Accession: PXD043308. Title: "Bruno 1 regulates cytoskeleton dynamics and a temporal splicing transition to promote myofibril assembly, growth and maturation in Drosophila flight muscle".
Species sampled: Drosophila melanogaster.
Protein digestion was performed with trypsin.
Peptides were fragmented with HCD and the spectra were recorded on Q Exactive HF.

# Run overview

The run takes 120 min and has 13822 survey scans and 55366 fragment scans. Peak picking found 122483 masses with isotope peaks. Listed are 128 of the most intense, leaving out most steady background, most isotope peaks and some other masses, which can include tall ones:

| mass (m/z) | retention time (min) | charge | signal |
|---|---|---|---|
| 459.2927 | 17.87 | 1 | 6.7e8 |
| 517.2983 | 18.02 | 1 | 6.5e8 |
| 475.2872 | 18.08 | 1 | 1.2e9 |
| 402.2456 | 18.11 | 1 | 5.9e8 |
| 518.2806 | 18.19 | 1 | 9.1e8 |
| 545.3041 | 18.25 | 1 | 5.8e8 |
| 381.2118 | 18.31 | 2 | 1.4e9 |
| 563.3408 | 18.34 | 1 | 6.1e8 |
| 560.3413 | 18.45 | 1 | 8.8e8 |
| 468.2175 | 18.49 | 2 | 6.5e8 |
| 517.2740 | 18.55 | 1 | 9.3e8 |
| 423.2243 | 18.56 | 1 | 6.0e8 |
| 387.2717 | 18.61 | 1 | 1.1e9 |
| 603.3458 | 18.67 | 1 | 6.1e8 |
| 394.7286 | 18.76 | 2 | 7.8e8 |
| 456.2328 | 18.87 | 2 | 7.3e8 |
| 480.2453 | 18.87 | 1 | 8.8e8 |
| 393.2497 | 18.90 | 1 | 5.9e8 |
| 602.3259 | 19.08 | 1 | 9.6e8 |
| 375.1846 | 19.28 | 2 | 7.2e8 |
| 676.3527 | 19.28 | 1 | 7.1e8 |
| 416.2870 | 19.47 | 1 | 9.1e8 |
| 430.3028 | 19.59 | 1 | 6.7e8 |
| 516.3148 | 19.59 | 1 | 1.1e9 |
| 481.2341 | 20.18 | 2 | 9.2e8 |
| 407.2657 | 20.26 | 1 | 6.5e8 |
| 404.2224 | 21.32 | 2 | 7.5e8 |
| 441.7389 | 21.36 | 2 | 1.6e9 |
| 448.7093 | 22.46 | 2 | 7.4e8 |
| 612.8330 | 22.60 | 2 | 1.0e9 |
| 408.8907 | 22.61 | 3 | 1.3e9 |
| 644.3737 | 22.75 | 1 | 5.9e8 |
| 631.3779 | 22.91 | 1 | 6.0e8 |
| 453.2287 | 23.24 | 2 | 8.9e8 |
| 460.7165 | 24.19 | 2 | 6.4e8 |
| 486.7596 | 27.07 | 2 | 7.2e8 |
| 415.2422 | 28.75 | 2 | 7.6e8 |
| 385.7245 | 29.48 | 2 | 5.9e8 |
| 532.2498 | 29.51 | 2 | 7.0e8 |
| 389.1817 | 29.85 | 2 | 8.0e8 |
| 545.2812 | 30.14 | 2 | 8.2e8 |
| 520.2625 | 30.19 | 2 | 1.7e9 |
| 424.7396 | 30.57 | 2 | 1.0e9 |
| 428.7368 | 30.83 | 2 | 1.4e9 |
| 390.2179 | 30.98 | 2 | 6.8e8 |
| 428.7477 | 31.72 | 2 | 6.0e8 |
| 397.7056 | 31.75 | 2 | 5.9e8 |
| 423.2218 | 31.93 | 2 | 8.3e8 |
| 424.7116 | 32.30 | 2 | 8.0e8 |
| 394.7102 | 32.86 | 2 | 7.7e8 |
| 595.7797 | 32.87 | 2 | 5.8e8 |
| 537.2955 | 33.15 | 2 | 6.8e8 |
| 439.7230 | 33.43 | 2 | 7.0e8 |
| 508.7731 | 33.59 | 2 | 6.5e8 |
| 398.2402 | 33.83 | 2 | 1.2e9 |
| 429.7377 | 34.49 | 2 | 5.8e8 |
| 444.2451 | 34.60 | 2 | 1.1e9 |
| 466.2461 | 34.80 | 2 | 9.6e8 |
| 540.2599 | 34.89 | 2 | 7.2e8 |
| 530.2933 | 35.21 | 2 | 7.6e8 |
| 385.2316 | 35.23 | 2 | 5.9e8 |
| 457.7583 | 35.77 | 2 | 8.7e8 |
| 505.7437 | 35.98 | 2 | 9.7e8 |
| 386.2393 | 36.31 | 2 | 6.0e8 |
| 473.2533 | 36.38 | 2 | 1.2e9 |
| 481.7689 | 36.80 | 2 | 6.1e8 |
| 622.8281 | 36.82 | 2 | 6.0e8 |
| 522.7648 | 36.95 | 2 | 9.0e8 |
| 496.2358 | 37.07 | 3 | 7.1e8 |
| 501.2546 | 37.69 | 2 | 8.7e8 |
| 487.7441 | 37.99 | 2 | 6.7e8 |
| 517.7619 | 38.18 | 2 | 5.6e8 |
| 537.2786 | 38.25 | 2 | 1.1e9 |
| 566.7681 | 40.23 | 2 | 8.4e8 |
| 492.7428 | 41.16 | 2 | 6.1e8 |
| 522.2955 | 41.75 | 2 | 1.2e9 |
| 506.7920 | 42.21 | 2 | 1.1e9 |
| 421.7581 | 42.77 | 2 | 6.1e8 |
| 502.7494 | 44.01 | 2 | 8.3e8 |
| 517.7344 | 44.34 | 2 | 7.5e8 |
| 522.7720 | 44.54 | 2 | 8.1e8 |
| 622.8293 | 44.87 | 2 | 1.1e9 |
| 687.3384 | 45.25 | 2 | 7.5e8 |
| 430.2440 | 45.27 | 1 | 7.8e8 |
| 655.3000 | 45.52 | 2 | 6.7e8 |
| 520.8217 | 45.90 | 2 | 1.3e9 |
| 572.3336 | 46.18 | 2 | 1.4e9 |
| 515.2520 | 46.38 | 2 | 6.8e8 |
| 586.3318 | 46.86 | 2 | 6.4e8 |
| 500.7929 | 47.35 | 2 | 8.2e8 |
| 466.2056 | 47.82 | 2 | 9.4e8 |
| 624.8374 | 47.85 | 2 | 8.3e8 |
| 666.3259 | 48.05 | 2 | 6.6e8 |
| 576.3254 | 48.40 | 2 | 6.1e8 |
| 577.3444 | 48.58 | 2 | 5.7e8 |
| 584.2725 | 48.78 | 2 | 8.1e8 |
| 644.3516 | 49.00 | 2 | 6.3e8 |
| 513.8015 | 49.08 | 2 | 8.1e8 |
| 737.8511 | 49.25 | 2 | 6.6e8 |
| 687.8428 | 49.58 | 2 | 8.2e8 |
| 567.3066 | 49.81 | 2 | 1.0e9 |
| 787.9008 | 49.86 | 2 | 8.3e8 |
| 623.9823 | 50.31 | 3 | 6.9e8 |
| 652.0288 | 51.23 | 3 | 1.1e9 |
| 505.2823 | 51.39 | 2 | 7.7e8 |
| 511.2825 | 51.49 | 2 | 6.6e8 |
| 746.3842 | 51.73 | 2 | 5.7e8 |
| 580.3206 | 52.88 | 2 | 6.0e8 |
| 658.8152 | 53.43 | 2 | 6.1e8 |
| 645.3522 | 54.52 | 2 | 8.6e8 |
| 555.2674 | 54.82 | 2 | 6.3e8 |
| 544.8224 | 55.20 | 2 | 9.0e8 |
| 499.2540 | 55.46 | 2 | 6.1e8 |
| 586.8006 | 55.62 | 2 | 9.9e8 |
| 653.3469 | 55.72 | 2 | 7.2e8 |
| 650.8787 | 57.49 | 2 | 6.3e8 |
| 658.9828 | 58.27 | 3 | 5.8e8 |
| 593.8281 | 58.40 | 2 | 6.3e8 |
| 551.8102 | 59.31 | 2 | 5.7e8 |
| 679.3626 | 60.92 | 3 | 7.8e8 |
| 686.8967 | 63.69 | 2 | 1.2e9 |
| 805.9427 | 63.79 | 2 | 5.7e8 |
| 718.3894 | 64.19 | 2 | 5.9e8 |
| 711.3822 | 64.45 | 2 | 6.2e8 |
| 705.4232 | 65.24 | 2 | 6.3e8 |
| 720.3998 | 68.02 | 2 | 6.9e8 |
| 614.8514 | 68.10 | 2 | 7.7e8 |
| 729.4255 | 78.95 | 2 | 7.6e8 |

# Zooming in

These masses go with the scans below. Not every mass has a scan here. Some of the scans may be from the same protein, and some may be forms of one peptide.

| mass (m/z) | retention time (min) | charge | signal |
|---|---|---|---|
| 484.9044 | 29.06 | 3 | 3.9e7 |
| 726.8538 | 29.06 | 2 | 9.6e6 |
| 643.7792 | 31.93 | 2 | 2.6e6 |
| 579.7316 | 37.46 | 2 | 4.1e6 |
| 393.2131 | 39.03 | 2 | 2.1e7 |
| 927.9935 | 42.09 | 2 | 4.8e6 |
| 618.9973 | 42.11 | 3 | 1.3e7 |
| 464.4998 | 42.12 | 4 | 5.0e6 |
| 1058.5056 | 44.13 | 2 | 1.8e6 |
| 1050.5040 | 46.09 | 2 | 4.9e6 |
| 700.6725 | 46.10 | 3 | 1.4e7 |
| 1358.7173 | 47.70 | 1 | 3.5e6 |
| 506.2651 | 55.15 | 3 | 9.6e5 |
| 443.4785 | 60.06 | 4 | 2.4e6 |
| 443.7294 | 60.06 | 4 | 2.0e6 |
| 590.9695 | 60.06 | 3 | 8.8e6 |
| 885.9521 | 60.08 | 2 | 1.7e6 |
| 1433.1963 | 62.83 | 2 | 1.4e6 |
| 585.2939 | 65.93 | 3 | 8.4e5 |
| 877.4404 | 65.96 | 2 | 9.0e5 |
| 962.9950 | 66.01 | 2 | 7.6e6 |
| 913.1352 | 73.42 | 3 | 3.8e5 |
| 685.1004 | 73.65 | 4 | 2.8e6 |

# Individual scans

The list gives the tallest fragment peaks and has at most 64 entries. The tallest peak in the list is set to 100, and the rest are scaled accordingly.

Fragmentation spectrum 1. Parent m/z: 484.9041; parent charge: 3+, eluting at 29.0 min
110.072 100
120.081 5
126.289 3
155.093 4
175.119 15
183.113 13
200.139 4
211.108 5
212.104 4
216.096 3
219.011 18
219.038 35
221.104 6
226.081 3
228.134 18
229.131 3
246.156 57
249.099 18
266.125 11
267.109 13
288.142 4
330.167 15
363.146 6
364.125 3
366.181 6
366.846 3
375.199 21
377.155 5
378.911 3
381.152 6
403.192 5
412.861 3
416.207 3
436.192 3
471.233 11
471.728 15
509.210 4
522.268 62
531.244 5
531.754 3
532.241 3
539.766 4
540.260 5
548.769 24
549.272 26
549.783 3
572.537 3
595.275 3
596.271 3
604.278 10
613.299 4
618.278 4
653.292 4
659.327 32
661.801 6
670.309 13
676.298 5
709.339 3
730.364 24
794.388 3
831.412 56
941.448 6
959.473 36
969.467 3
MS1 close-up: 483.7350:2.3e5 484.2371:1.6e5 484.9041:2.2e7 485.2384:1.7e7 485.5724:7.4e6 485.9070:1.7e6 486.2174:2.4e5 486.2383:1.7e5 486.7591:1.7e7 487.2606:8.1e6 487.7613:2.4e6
Interpretation: INEHQTAHFEAR
Probability correct: 99%
What each peak is:
y1+ 175.119
y2+ 246.156
y3+ 375.199
y4+ 522.268
y5+ 659.327
y5++ 330.167
y6+ 730.364
y7+ 831.412
y7++ 416.207
y8+ 959.473
y9++ 548.769
y9+++ 366.181
y11++ 670.309
b2+ 228.134
b7+ 794.388
b10++ 604.278
y2-NH3+ 229.131
y8-H2O++ 471.233
y8-NH3++ 471.728
y9-NH3++ 540.260
y11-NH3++ 661.801
b2-NH3+ 211.108
b9-NH3++ 531.244
b10-H2O++ 595.275
a2+ 200.139
int EH-H2O 249.099
int HQ 266.125
int EH 267.109
int NEH 381.152
int NEHQ 509.210
Imm-H 110.072
Imm-F 120.081
y9++ 13C 549.272

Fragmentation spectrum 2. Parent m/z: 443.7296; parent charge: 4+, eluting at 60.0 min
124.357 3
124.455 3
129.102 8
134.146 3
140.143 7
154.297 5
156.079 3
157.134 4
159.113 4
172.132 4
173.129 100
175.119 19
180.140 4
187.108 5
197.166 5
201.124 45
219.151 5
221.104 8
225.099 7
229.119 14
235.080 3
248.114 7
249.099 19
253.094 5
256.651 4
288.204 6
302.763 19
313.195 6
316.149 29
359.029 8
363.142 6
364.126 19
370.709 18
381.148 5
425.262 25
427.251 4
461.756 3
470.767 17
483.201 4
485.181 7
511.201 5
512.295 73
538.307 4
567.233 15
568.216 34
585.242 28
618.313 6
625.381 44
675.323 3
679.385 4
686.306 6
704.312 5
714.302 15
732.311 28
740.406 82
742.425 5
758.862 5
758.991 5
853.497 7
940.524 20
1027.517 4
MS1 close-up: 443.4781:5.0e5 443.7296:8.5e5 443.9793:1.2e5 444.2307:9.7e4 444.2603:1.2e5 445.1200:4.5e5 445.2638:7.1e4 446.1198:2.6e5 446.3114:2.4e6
Interpretation: QHDFGFVSLDISHIR as its M+1 isotope
Probability correct: 99%
What each peak is:
y1+ 175.119
y2+ 288.204
y3+ 425.262
y4+ 512.295
y4++ 256.651
y5+ 625.381
y5++ 313.195
y6+ 740.406
y6++ 370.709
y7+ 853.497
y7++ 427.251
y8+ 940.524
y8++ 470.767
b3+ 381.148
b5+ 585.242
b6+ 732.311
y8-H2O++ 461.756
b2-H2O+ 248.114
b2-NH3+ 249.099
b3-H2O+ 363.142
b3-NH3+ 364.126
b4-NH3+ 511.201
b5-H2O+ 567.233
b5-NH3+ 568.216
b6-H2O+ 714.302
a6+ 704.312
int VS-CO 159.113
int SL-CO 173.129
int VS 187.108
int SL 201.124
int SH 225.099
int LD 229.119
int HD 253.094
int SLD 316.149

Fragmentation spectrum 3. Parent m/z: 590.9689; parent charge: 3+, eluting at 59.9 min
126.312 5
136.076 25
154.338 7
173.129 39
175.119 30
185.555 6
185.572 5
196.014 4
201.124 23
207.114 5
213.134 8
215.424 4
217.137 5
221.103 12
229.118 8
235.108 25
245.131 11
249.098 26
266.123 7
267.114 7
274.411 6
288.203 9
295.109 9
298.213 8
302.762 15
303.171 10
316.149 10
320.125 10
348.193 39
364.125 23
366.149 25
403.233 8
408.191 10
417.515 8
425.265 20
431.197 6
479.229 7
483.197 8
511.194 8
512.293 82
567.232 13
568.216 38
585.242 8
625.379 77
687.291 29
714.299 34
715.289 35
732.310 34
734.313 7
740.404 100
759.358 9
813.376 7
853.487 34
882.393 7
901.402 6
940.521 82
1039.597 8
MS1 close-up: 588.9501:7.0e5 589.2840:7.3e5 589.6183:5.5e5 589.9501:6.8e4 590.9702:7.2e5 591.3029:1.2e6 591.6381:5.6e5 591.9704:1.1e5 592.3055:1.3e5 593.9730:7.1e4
Interpretation: QHDFGFVSLDISHIR
Probability correct: 99%
What each peak is:
y1+ 175.119
y2+ 288.203
y3+ 425.265
y3++ 213.134
y4+ 512.293
y5+ 625.379
y6+ 740.404
y7+ 853.487
y8+ 940.521
y9+ 1039.597
b2+ 266.123
b5+ 585.242
b6+ 732.310
b2-NH3+ 249.098
b3-NH3+ 364.125
b4-NH3+ 511.194
b5-H2O+ 567.232
b5-NH3+ 568.216
b6-H2O+ 714.299
b6-NH3+ 715.289
b7-H2O+ 813.376
int SL-CO 173.129
int SL 201.124
int LD 229.118
int SLD 316.149
int DFG 320.125

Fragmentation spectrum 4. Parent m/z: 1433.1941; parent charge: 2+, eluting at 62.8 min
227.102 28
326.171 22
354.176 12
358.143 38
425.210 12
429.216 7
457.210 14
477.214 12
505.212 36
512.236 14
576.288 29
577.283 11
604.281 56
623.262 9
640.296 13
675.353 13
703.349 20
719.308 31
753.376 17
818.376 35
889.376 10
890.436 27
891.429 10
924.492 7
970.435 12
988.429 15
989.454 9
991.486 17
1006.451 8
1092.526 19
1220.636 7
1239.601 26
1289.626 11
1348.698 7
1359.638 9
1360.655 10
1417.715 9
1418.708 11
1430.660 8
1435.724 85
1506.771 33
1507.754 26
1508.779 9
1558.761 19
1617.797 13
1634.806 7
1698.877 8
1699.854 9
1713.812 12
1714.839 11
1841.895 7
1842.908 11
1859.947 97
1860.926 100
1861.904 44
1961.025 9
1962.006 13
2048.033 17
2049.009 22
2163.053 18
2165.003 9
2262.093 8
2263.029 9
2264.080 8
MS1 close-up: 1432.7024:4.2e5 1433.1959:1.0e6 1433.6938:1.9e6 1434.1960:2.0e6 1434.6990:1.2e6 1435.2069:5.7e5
Interpretation: VPEMFVDSTPQQAPVFTTHLQSYDK
Probability correct: 99%
What each peak is:
y3+ 425.210
y4+ 512.236
y5+ 640.296
y6+ 753.376
y7+ 890.436
y8+ 991.486
y9+ 1092.526
y10+ 1239.601
y12+ 1435.724
y13+ 1506.771
y14+ 1634.806
y16+ 1859.947
y18+ 2048.033
y19+ 2163.053
y20+ 2262.093
b3+ 326.171
b4+ 457.210
b5+ 604.281
b6+ 703.349
b7+ 818.376
b9+ 1006.451
b12+ 1359.638
b13+ 1430.660
y5-NH3+ 623.262
y12-H2O+ 1417.715
y12-NH3+ 1418.708
y14-NH3+ 1617.797
y16-H2O+ 1841.895
y16-NH3+ 1842.908
b9-H2O+ 988.429
a4+ 429.216
a5+ 576.288
a6+ 675.353
int PE 227.102
int PQQ 354.176
int PEM 358.143
int PEMF 505.212
int PEMFVD 719.308

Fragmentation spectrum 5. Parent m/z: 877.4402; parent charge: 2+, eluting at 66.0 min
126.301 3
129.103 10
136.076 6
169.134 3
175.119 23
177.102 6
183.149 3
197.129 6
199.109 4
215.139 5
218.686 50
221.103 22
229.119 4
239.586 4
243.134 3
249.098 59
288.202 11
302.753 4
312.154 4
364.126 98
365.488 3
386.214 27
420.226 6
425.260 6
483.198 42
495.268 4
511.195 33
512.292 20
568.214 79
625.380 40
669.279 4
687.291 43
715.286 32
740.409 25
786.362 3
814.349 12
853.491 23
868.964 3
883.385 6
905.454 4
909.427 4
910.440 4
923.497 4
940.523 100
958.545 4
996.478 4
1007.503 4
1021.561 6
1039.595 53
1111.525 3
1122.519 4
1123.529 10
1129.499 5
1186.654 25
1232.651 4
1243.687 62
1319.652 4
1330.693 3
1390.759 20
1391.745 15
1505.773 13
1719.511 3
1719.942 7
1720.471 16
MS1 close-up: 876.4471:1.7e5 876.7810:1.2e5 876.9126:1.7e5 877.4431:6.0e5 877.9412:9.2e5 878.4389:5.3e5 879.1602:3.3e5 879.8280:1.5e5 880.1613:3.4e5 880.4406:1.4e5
Relative to scan 3, the neutral mass is about 17.02 Da lighter. Recurring here: that scan's y2+, y3+, y4+, y5+, y6+, y7+, y8+ and y9+. Moved by the same mass: scan 3's b2+ to 249.098, b5+ to 568.214, b6+ to 715.286.
Interpretation: [-17.0265]-QHDFGFVSLDISHIR
Probability correct: 99%
What each peak is:
y1+ 175.119
y2+ 288.202
y3+ 425.260
y4+ 512.292
y5+ 625.380
y6+ 740.409
y7+ 853.491
y8+ 940.523
y9+ 1039.595
y10+ 1186.654
y11+ 1243.687
y12+ 1390.759
y13+ 1505.773
b2+ 249.098
b3+ 364.126
b4+ 511.195
b5+ 568.214
b6+ 715.286
b7+ 814.349
b10+ 1129.499
y4-NH3+ 495.268
y8-NH3+ 923.497
y9-H2O+ 1021.561
b8-H2O+ 883.385
a2+ 221.103
a4+ 483.198
a6+ 687.291
a7+ 786.362
int LD 229.119

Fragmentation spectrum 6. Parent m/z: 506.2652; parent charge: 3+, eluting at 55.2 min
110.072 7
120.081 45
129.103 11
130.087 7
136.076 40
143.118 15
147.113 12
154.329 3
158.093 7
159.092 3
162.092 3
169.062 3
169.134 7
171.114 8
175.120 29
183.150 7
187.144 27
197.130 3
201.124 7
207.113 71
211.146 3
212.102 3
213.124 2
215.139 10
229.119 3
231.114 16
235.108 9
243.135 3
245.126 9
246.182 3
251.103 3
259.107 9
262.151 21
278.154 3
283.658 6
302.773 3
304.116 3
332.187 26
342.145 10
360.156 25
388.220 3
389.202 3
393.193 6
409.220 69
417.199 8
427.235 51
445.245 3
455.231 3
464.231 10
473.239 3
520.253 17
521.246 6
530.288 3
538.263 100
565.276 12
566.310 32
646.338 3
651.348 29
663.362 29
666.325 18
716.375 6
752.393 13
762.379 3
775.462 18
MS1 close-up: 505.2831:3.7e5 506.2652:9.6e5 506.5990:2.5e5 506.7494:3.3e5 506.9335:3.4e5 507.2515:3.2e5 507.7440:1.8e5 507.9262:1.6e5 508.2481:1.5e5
Interpretation: AVNPLGEAVTTASMR
Probability correct: 85%
What each peak is:
y1+ 175.120
y3+ 393.193
y4+ 464.231
y5+ 565.276
y6+ 666.325
b2+ 171.114
b8+ 752.393
y1-NH3+ 158.093
a2+ 143.118

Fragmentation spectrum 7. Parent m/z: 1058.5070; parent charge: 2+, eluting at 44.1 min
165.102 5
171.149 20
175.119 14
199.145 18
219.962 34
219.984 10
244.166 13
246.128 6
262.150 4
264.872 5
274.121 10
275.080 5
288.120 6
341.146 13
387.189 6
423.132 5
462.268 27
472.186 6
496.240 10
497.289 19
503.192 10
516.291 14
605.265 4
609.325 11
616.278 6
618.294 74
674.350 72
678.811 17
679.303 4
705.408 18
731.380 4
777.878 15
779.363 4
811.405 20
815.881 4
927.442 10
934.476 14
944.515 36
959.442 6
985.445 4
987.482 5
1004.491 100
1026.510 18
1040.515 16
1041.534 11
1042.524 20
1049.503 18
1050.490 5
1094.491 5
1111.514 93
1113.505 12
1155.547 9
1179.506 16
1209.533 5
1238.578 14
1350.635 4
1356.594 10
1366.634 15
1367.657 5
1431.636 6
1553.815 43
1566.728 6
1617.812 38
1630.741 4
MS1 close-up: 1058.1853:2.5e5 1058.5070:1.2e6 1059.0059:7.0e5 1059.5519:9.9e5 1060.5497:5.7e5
Interpretation: VVSEASIQM[+15.9949]DTQHPDSISR
Probability correct: 99%
What each peak is:
y1+ 175.119
y2+ 262.150
y4+ 462.268
y6+ 674.350
y7+ 811.405
y9+ 1040.515
y10+ 1155.547
y14+ 1630.741
y14++ 815.881
y17++ 959.442
b2+ 199.145
y11-CH4SO+ 1238.578
y12-CH4SO+ 1366.634
y17-CH4SO++ 927.442
a2+ 171.149
p-CH4SO++ 1026.510
p-H2O++ 1049.503
int SEA 288.120
int VSEA 387.189

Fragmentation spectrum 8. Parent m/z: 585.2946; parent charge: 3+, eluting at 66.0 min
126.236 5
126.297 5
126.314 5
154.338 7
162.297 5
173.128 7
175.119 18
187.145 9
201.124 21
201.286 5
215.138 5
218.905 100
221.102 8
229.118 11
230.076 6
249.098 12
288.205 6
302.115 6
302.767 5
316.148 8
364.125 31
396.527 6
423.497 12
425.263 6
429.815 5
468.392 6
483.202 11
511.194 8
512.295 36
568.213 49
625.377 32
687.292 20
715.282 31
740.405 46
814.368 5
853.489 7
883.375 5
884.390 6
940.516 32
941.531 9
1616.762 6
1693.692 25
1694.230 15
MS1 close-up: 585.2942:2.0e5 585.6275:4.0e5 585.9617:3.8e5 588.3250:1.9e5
The same neutral mass as scan 5, at another charge and at about the same time. Shared peaks include scan 5's y1+, y2+, y3+, y4+, y5+, y6+, y7+ and y8+.
Interpretation: [-17.0265]-QHDFGFVSLDISHIR
Probability correct: 99%
What each peak is:
y1+ 175.119
y2+ 288.205
y3+ 425.263
y4+ 512.295
y5+ 625.377
y6+ 740.405
y7+ 853.489
y8+ 940.516
b2+ 249.098
b3+ 364.125
b4+ 511.194
b5+ 568.213
b6+ 715.282
b8-H2O+ 883.375
a2+ 221.102
a4+ 483.202
a6+ 687.292
int SL-CO 173.128
int SL 201.124
int LD 229.118
int SLD 316.148

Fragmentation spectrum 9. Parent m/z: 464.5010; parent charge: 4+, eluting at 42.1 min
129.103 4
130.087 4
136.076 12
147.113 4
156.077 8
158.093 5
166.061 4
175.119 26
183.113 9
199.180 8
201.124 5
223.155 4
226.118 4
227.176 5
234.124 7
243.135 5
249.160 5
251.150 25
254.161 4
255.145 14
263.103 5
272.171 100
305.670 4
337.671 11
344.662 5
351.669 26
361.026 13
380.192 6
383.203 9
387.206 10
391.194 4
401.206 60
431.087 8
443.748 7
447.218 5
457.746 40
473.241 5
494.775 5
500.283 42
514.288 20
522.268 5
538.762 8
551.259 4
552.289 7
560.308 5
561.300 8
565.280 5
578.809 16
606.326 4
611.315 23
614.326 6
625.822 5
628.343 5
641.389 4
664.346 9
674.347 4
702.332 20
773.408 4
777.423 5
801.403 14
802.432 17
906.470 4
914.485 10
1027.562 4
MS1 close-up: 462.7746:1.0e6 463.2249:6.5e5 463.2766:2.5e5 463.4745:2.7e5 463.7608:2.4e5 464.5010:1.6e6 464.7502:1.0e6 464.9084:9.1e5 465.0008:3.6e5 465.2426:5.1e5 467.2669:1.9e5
Interpretation: LHEGQHVLLEAQVEPR
Probability correct: 99%
What each peak is:
y1+ 175.119
y2+ 272.171
y4+ 500.283
y5+ 628.343
b2+ 251.150
b3+ 380.192
b6+ 702.332
b6++ 351.669
b7+ 801.403
b8+ 914.485
b8++ 457.746
b9+ 1027.562
b9++ 514.288
b10++ 578.809
b11++ 614.326
y1-NH3+ 158.093
y2-H2O+ 254.161
y2-NH3+ 255.145
y3-H2O+ 383.203
y5-NH3+ 611.315
y5-H2O++ 305.670
a2+ 223.155
a7+ 773.408
int LL-CO 199.180
int LL 227.176
int LE 243.135

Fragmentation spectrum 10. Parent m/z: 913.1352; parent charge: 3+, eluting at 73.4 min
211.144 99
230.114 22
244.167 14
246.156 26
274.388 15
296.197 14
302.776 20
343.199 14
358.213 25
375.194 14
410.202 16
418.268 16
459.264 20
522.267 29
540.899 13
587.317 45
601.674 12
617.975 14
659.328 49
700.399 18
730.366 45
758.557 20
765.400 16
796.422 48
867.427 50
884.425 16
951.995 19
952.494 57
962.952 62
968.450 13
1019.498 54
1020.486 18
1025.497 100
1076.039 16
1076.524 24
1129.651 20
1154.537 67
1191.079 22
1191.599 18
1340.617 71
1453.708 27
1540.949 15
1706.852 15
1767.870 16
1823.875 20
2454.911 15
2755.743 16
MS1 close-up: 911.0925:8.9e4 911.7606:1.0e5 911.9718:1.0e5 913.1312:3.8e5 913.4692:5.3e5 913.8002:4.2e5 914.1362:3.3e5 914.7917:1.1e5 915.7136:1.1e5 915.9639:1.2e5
Interpretation: PIFTQLLTGPSELWEGTHAHFEAR
Probability correct: 99%
What each peak is:
y2+ 246.156
y3+ 375.194
y4+ 522.267
y5+ 659.328
y6+ 730.366
y7+ 867.427
y9+ 1025.497
y10+ 1154.537
y11+ 1340.617
y12+ 1453.708
y16+ 1823.875
y17++ 962.952
y18++ 1019.498
y19++ 1076.039
b2+ 211.144
b3+ 358.213
b4+ 459.264
b5+ 587.317
b6+ 700.399
int TQ 230.114
int TQL 343.199

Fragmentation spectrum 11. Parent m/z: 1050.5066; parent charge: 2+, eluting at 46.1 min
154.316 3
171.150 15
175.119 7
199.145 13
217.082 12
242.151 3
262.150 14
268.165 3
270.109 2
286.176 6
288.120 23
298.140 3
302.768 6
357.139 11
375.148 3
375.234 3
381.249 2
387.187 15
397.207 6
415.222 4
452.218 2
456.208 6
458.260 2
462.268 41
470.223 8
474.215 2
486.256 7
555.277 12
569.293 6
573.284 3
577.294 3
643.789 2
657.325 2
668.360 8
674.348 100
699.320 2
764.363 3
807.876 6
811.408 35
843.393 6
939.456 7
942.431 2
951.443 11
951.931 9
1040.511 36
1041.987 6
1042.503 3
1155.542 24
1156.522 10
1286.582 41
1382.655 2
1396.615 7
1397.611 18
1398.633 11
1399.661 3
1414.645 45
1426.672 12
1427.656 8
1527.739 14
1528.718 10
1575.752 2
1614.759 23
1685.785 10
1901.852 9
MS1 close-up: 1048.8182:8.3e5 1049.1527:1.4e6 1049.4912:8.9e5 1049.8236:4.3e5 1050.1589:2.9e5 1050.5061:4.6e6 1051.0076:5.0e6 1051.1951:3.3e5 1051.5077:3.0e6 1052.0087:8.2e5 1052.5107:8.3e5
Compared with scan 7, the neutral mass is about 16.00 Da lighter. The peaks in common include scan 7's b2+, y1+, y2+, y4+, y6+, y7+, y9+ and y10+. Shifted by that mass, divided by the ion's charge: scan 7's y14+ to 1614.759, y14++ to 807.876, y17++ to 951.443.
Interpretation: VVSEASIQMDTQHPDSISR
Probability correct: 99%
What each peak is:
y1+ 175.119
y2+ 262.150
y3+ 375.234
y4+ 462.268
y5+ 577.294
y6+ 674.348
y7+ 811.408
y8+ 939.456
y9+ 1040.511
y10+ 1155.542
y11+ 1286.582
y11++ 643.789
y12+ 1414.645
y13+ 1527.739
y13++ 764.363
y14+ 1614.759
y14++ 807.876
y15+ 1685.785
y15++ 843.393
y17+ 1901.852
y17++ 951.443
b2+ 199.145
b3+ 286.176
b4+ 415.222
b5+ 486.256
b6+ 573.284
b13+ 1426.672
y6-NH3+ 657.325
y12-H2O+ 1396.615
y12-NH3+ 1397.611
y12-NH3++ 699.320
y17-H2O++ 942.431
b3-H2O+ 268.165
b4-H2O+ 397.207
b6-H2O+ 555.277
b7-H2O+ 668.360
b10-H2O+ 1042.503
a2+ 171.150
a5+ 458.260
p-NH3++ 1041.987
int SE 217.082
int IQ 242.151
int SEA-H2O 270.109
int SEA 288.120
int SEAS 375.148
int VSEA 387.187

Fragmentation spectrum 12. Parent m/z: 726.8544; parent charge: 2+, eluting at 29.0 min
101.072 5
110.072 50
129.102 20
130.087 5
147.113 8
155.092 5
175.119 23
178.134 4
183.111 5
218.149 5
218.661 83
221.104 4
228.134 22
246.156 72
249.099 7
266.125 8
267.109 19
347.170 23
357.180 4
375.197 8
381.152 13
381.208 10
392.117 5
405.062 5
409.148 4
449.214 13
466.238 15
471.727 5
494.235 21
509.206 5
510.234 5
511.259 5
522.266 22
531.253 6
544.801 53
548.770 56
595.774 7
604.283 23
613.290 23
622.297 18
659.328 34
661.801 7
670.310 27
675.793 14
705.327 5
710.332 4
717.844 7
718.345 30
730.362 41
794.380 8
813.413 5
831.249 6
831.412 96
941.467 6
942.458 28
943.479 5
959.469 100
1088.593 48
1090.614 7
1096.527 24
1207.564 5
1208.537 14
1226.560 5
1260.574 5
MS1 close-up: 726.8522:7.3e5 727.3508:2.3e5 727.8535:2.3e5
The same neutral mass as scan 1, at another charge and at about the same time. The peaks in common include scan 1's y3+, y4+, y5+, y6+, y7+, y8+, y9++ and y11++.
Interpretation: INEHQTAHFEAR
Probability correct: 99%
What each peak is:
y1+ 175.119
y2+ 246.156
y3+ 375.197
y4+ 522.266
y5+ 659.328
y6+ 730.362
y7+ 831.412
y8+ 959.469
y9+ 1096.527
y9++ 548.770
y10++ 613.290
y11++ 670.310
b2+ 228.134
b3+ 357.180
b4+ 494.235
b5+ 622.297
b7+ 794.380
b10+ 1207.564
b10++ 604.283
y8-H2O+ 941.467
y8-NH3++ 471.727
y10-NH3+ 1208.537
y11-NH3++ 661.801
b6-H2O+ 705.327
b11-H2O+ 1260.574
a4+ 466.238
p-H2O++ 717.844
p-NH3++ 718.345
int EH-H2O 249.099
int HQ 266.125
int EH 267.109
int NEH 381.152
Imm-Q 101.072
Imm-H 110.072

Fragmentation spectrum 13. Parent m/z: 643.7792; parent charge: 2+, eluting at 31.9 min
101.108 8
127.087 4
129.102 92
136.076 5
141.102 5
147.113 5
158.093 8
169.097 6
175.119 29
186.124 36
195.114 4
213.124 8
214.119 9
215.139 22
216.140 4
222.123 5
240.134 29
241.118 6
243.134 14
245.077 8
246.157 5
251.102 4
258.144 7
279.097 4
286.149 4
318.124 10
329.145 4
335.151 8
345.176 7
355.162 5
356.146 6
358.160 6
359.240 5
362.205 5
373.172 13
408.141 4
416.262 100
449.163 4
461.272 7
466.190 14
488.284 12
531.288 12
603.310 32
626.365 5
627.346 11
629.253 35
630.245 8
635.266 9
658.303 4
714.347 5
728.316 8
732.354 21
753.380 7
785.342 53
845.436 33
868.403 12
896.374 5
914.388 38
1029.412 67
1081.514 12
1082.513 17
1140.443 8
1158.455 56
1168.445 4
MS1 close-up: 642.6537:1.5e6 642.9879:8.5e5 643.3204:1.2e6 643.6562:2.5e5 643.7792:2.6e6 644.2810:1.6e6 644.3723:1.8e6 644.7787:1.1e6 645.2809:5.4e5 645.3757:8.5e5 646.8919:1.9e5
Interpretation: KEDEGVYMC[+57.0215]R
Probability correct: 99%
What each peak is:
y1+ 175.119
y2+ 335.151
y3+ 466.190
y4+ 629.253
y5+ 728.316
y6+ 785.342
y7+ 914.388
y8+ 1029.412
y9+ 1158.455
b2+ 258.144
b3+ 373.172
b6+ 658.303
y1-NH3+ 158.093
y2-NH3+ 318.124
y3-NH3+ 449.163
y7-H2O+ 896.374
y9-H2O+ 1140.443
b2-H2O+ 240.134
b2-NH3+ 241.118
b3-H2O+ 355.162
b3-NH3+ 356.146
a1+ 101.108
a3+ 345.176
p-NH3++ 635.266
int ED 245.077
Imm-Y 136.076

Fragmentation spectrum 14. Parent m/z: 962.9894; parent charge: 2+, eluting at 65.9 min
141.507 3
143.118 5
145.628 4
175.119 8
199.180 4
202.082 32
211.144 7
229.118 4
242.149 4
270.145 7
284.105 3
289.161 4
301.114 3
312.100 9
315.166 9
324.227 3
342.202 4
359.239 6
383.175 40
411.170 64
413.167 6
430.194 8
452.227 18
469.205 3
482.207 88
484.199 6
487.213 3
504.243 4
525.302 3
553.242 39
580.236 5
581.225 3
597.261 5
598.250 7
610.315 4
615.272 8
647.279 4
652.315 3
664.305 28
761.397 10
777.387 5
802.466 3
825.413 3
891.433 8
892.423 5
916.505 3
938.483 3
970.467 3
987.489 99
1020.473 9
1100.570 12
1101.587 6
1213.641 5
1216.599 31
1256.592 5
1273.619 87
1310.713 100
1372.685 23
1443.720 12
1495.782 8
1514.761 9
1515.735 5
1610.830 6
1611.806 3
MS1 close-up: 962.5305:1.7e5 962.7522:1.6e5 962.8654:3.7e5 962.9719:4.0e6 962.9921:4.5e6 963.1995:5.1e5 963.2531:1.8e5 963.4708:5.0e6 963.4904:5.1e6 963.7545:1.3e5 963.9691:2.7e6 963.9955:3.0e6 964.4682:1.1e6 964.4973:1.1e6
Interpretation: SNIDGQPLIPESWEAIR
Probability correct: 99%
What each peak is:
y1+ 175.119
y3+ 359.239
y6+ 761.397
y8+ 987.489
y9+ 1100.570
y10+ 1213.641
y11+ 1310.713
y13+ 1495.782
y14+ 1610.830
b2+ 202.082
b3+ 315.166
b4+ 430.194
b5+ 487.213
b6+ 615.272
b8+ 825.413
b9+ 938.483
y8-NH3+ 970.467
b4-NH3+ 413.167
b5-H2O+ 469.205
b6-H2O+ 597.261
b6-NH3+ 598.250
int DGQ 301.114
int PLI 324.227

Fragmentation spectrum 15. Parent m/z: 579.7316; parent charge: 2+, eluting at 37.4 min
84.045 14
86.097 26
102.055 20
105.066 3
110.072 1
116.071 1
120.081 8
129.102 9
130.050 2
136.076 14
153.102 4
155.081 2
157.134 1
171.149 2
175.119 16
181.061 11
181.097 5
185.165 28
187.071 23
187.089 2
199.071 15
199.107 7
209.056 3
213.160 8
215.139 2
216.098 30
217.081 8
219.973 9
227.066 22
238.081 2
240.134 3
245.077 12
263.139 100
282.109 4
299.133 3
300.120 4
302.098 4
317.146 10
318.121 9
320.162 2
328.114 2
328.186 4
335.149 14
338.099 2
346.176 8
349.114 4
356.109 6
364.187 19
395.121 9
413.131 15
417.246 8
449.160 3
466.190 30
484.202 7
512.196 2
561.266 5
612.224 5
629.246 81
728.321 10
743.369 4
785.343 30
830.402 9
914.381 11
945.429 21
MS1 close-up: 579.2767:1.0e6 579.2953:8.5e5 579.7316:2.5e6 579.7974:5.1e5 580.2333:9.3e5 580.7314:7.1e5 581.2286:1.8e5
Against scan 13, this peptide measures about 128.10 Da lighter. Recurring here: scan 13's y1+, y2+, y3+, y5+, y6+ and y7+. Shifted by that mass: scan 13's b3+ to 245.077 (b2+ here).
Interpretation: EDEGVYMC[+57.0215]R
Probability correct: 99%
What each peak is:
y1+ 175.119
y2+ 335.149
y3+ 466.190
y5+ 728.321
y6+ 785.343
y7+ 914.381
b2+ 245.077
y2-NH3+ 318.121
y3-NH3+ 449.160
y4-NH3+ 612.224
b2-H2O+ 227.066
b3-H2O+ 356.109
b4-H2O+ 413.131
b5-H2O+ 512.196
a1+ 102.055
a2+ 217.081
int EG 187.071
int VY 263.139
int DEG 302.098
int GVY 320.162
Imm-E-H2O 84.045
Imm-Y 136.076
Probably co-isolated: LVDSNPDIER/2 at m/z 579.29, with b2+ 213.160, b3+ 328.186, y3+ 417.246, y6+ 743.369, y7+ 830.402, y8+ 945.429

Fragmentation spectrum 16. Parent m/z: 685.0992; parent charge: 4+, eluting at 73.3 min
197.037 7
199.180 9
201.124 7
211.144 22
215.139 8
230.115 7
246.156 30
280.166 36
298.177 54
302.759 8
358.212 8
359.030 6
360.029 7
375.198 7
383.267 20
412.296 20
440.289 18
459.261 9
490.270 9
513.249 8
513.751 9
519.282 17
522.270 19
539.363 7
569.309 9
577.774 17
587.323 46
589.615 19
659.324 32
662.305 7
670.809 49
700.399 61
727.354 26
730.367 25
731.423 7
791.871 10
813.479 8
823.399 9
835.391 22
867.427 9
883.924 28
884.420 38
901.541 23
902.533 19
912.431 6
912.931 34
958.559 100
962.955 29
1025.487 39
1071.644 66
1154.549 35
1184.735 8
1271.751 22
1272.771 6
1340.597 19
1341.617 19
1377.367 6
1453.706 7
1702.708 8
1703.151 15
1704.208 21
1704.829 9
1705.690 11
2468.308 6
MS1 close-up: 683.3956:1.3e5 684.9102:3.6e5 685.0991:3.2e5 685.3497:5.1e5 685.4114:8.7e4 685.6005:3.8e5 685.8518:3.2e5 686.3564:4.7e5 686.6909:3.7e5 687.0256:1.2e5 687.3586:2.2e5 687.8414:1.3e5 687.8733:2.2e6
The same neutral mass as scan 10, at another charge and at about the same time. Recurring here: that scan's y5+, y6+, y7+, y9+, y10+, y11+, y12+ and y17++.
Interpretation: PIFTQLLTGPSELWEGTHAHFEAR
Probability correct: 99%
What each peak is:
y2+ 246.156
y3+ 375.198
y4+ 522.270
y5+ 659.324
y6+ 730.367
y7+ 867.427
y9+ 1025.487
y9++ 513.249
y10+ 1154.549
y10++ 577.774
y11+ 1340.597
y11++ 670.809
y12+ 1453.706
y12++ 727.354
y13++ 791.871
y14++ 835.391
y15++ 883.924
y15+++ 589.615
y16++ 912.431
y17++ 962.955
b2+ 211.144
b3+ 358.212
b4+ 459.261
b5+ 587.323
b6+ 700.399
b7+ 813.479
y11-NH3++ 662.305
b5-H2O+ 569.309
int LT 215.139
int TQ 230.115
int IFTQ 490.270
y9++ 13C 513.751
y15++ 13C 884.420

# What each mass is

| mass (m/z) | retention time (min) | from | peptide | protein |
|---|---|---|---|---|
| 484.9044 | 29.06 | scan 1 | INEHQTAHFEAR | sls |
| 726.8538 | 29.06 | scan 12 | INEHQTAHFEAR | sls |
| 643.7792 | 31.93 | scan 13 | KEDEGVYMC[+57.0215]R | sls |
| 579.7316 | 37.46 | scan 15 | EDEGVYMC[+57.0215]R | sls |
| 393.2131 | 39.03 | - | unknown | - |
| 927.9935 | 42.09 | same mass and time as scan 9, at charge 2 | LHEGQHVLLEAQVEPR | sls |
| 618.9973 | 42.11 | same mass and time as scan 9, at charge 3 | LHEGQHVLLEAQVEPR | sls |
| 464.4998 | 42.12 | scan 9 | LHEGQHVLLEAQVEPR | sls |
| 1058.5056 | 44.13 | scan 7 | VVSEASIQM[+15.9949]DTQHPDSISR | sls |
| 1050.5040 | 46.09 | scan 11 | VVSEASIQMDTQHPDSISR | sls |
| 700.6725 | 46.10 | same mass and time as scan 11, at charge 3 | VVSEASIQMDTQHPDSISR | sls |
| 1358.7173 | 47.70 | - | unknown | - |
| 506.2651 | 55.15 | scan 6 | AVNPLGEAVTTASMR | sls |
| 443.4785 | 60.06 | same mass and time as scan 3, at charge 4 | QHDFGFVSLDISHIR | sls |
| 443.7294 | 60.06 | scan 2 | QHDFGFVSLDISHIR as its M+1 isotope | sls |
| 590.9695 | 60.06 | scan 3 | QHDFGFVSLDISHIR | sls |
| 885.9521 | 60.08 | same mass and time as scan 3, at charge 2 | QHDFGFVSLDISHIR | sls |
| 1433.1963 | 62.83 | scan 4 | VPEMFVDSTPQQAPVFTTHLQSYDK | sls |
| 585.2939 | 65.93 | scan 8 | [-17.0265]-QHDFGFVSLDISHIR | sls |
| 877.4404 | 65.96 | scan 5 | [-17.0265]-QHDFGFVSLDISHIR | sls |
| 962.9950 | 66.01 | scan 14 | SNIDGQPLIPESWEAIR | sls |
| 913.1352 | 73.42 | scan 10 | PIFTQLLTGPSELWEGTHAHFEAR | sls |
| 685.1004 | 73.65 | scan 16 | PIFTQLLTGPSELWEGTHAHFEAR | sls |

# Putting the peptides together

- Scans 1, 2, 3, 4, 5, 6, 7, 8, 9, 10, 11, 12, 13, 14, 15 and 16: 10 peptides of Titin (sls, Q9I7U4). These scans cover residues 2368-2379, 2408-2466, 2488-2511, 2584-2600 and 2609-2649 of its 18141 residues.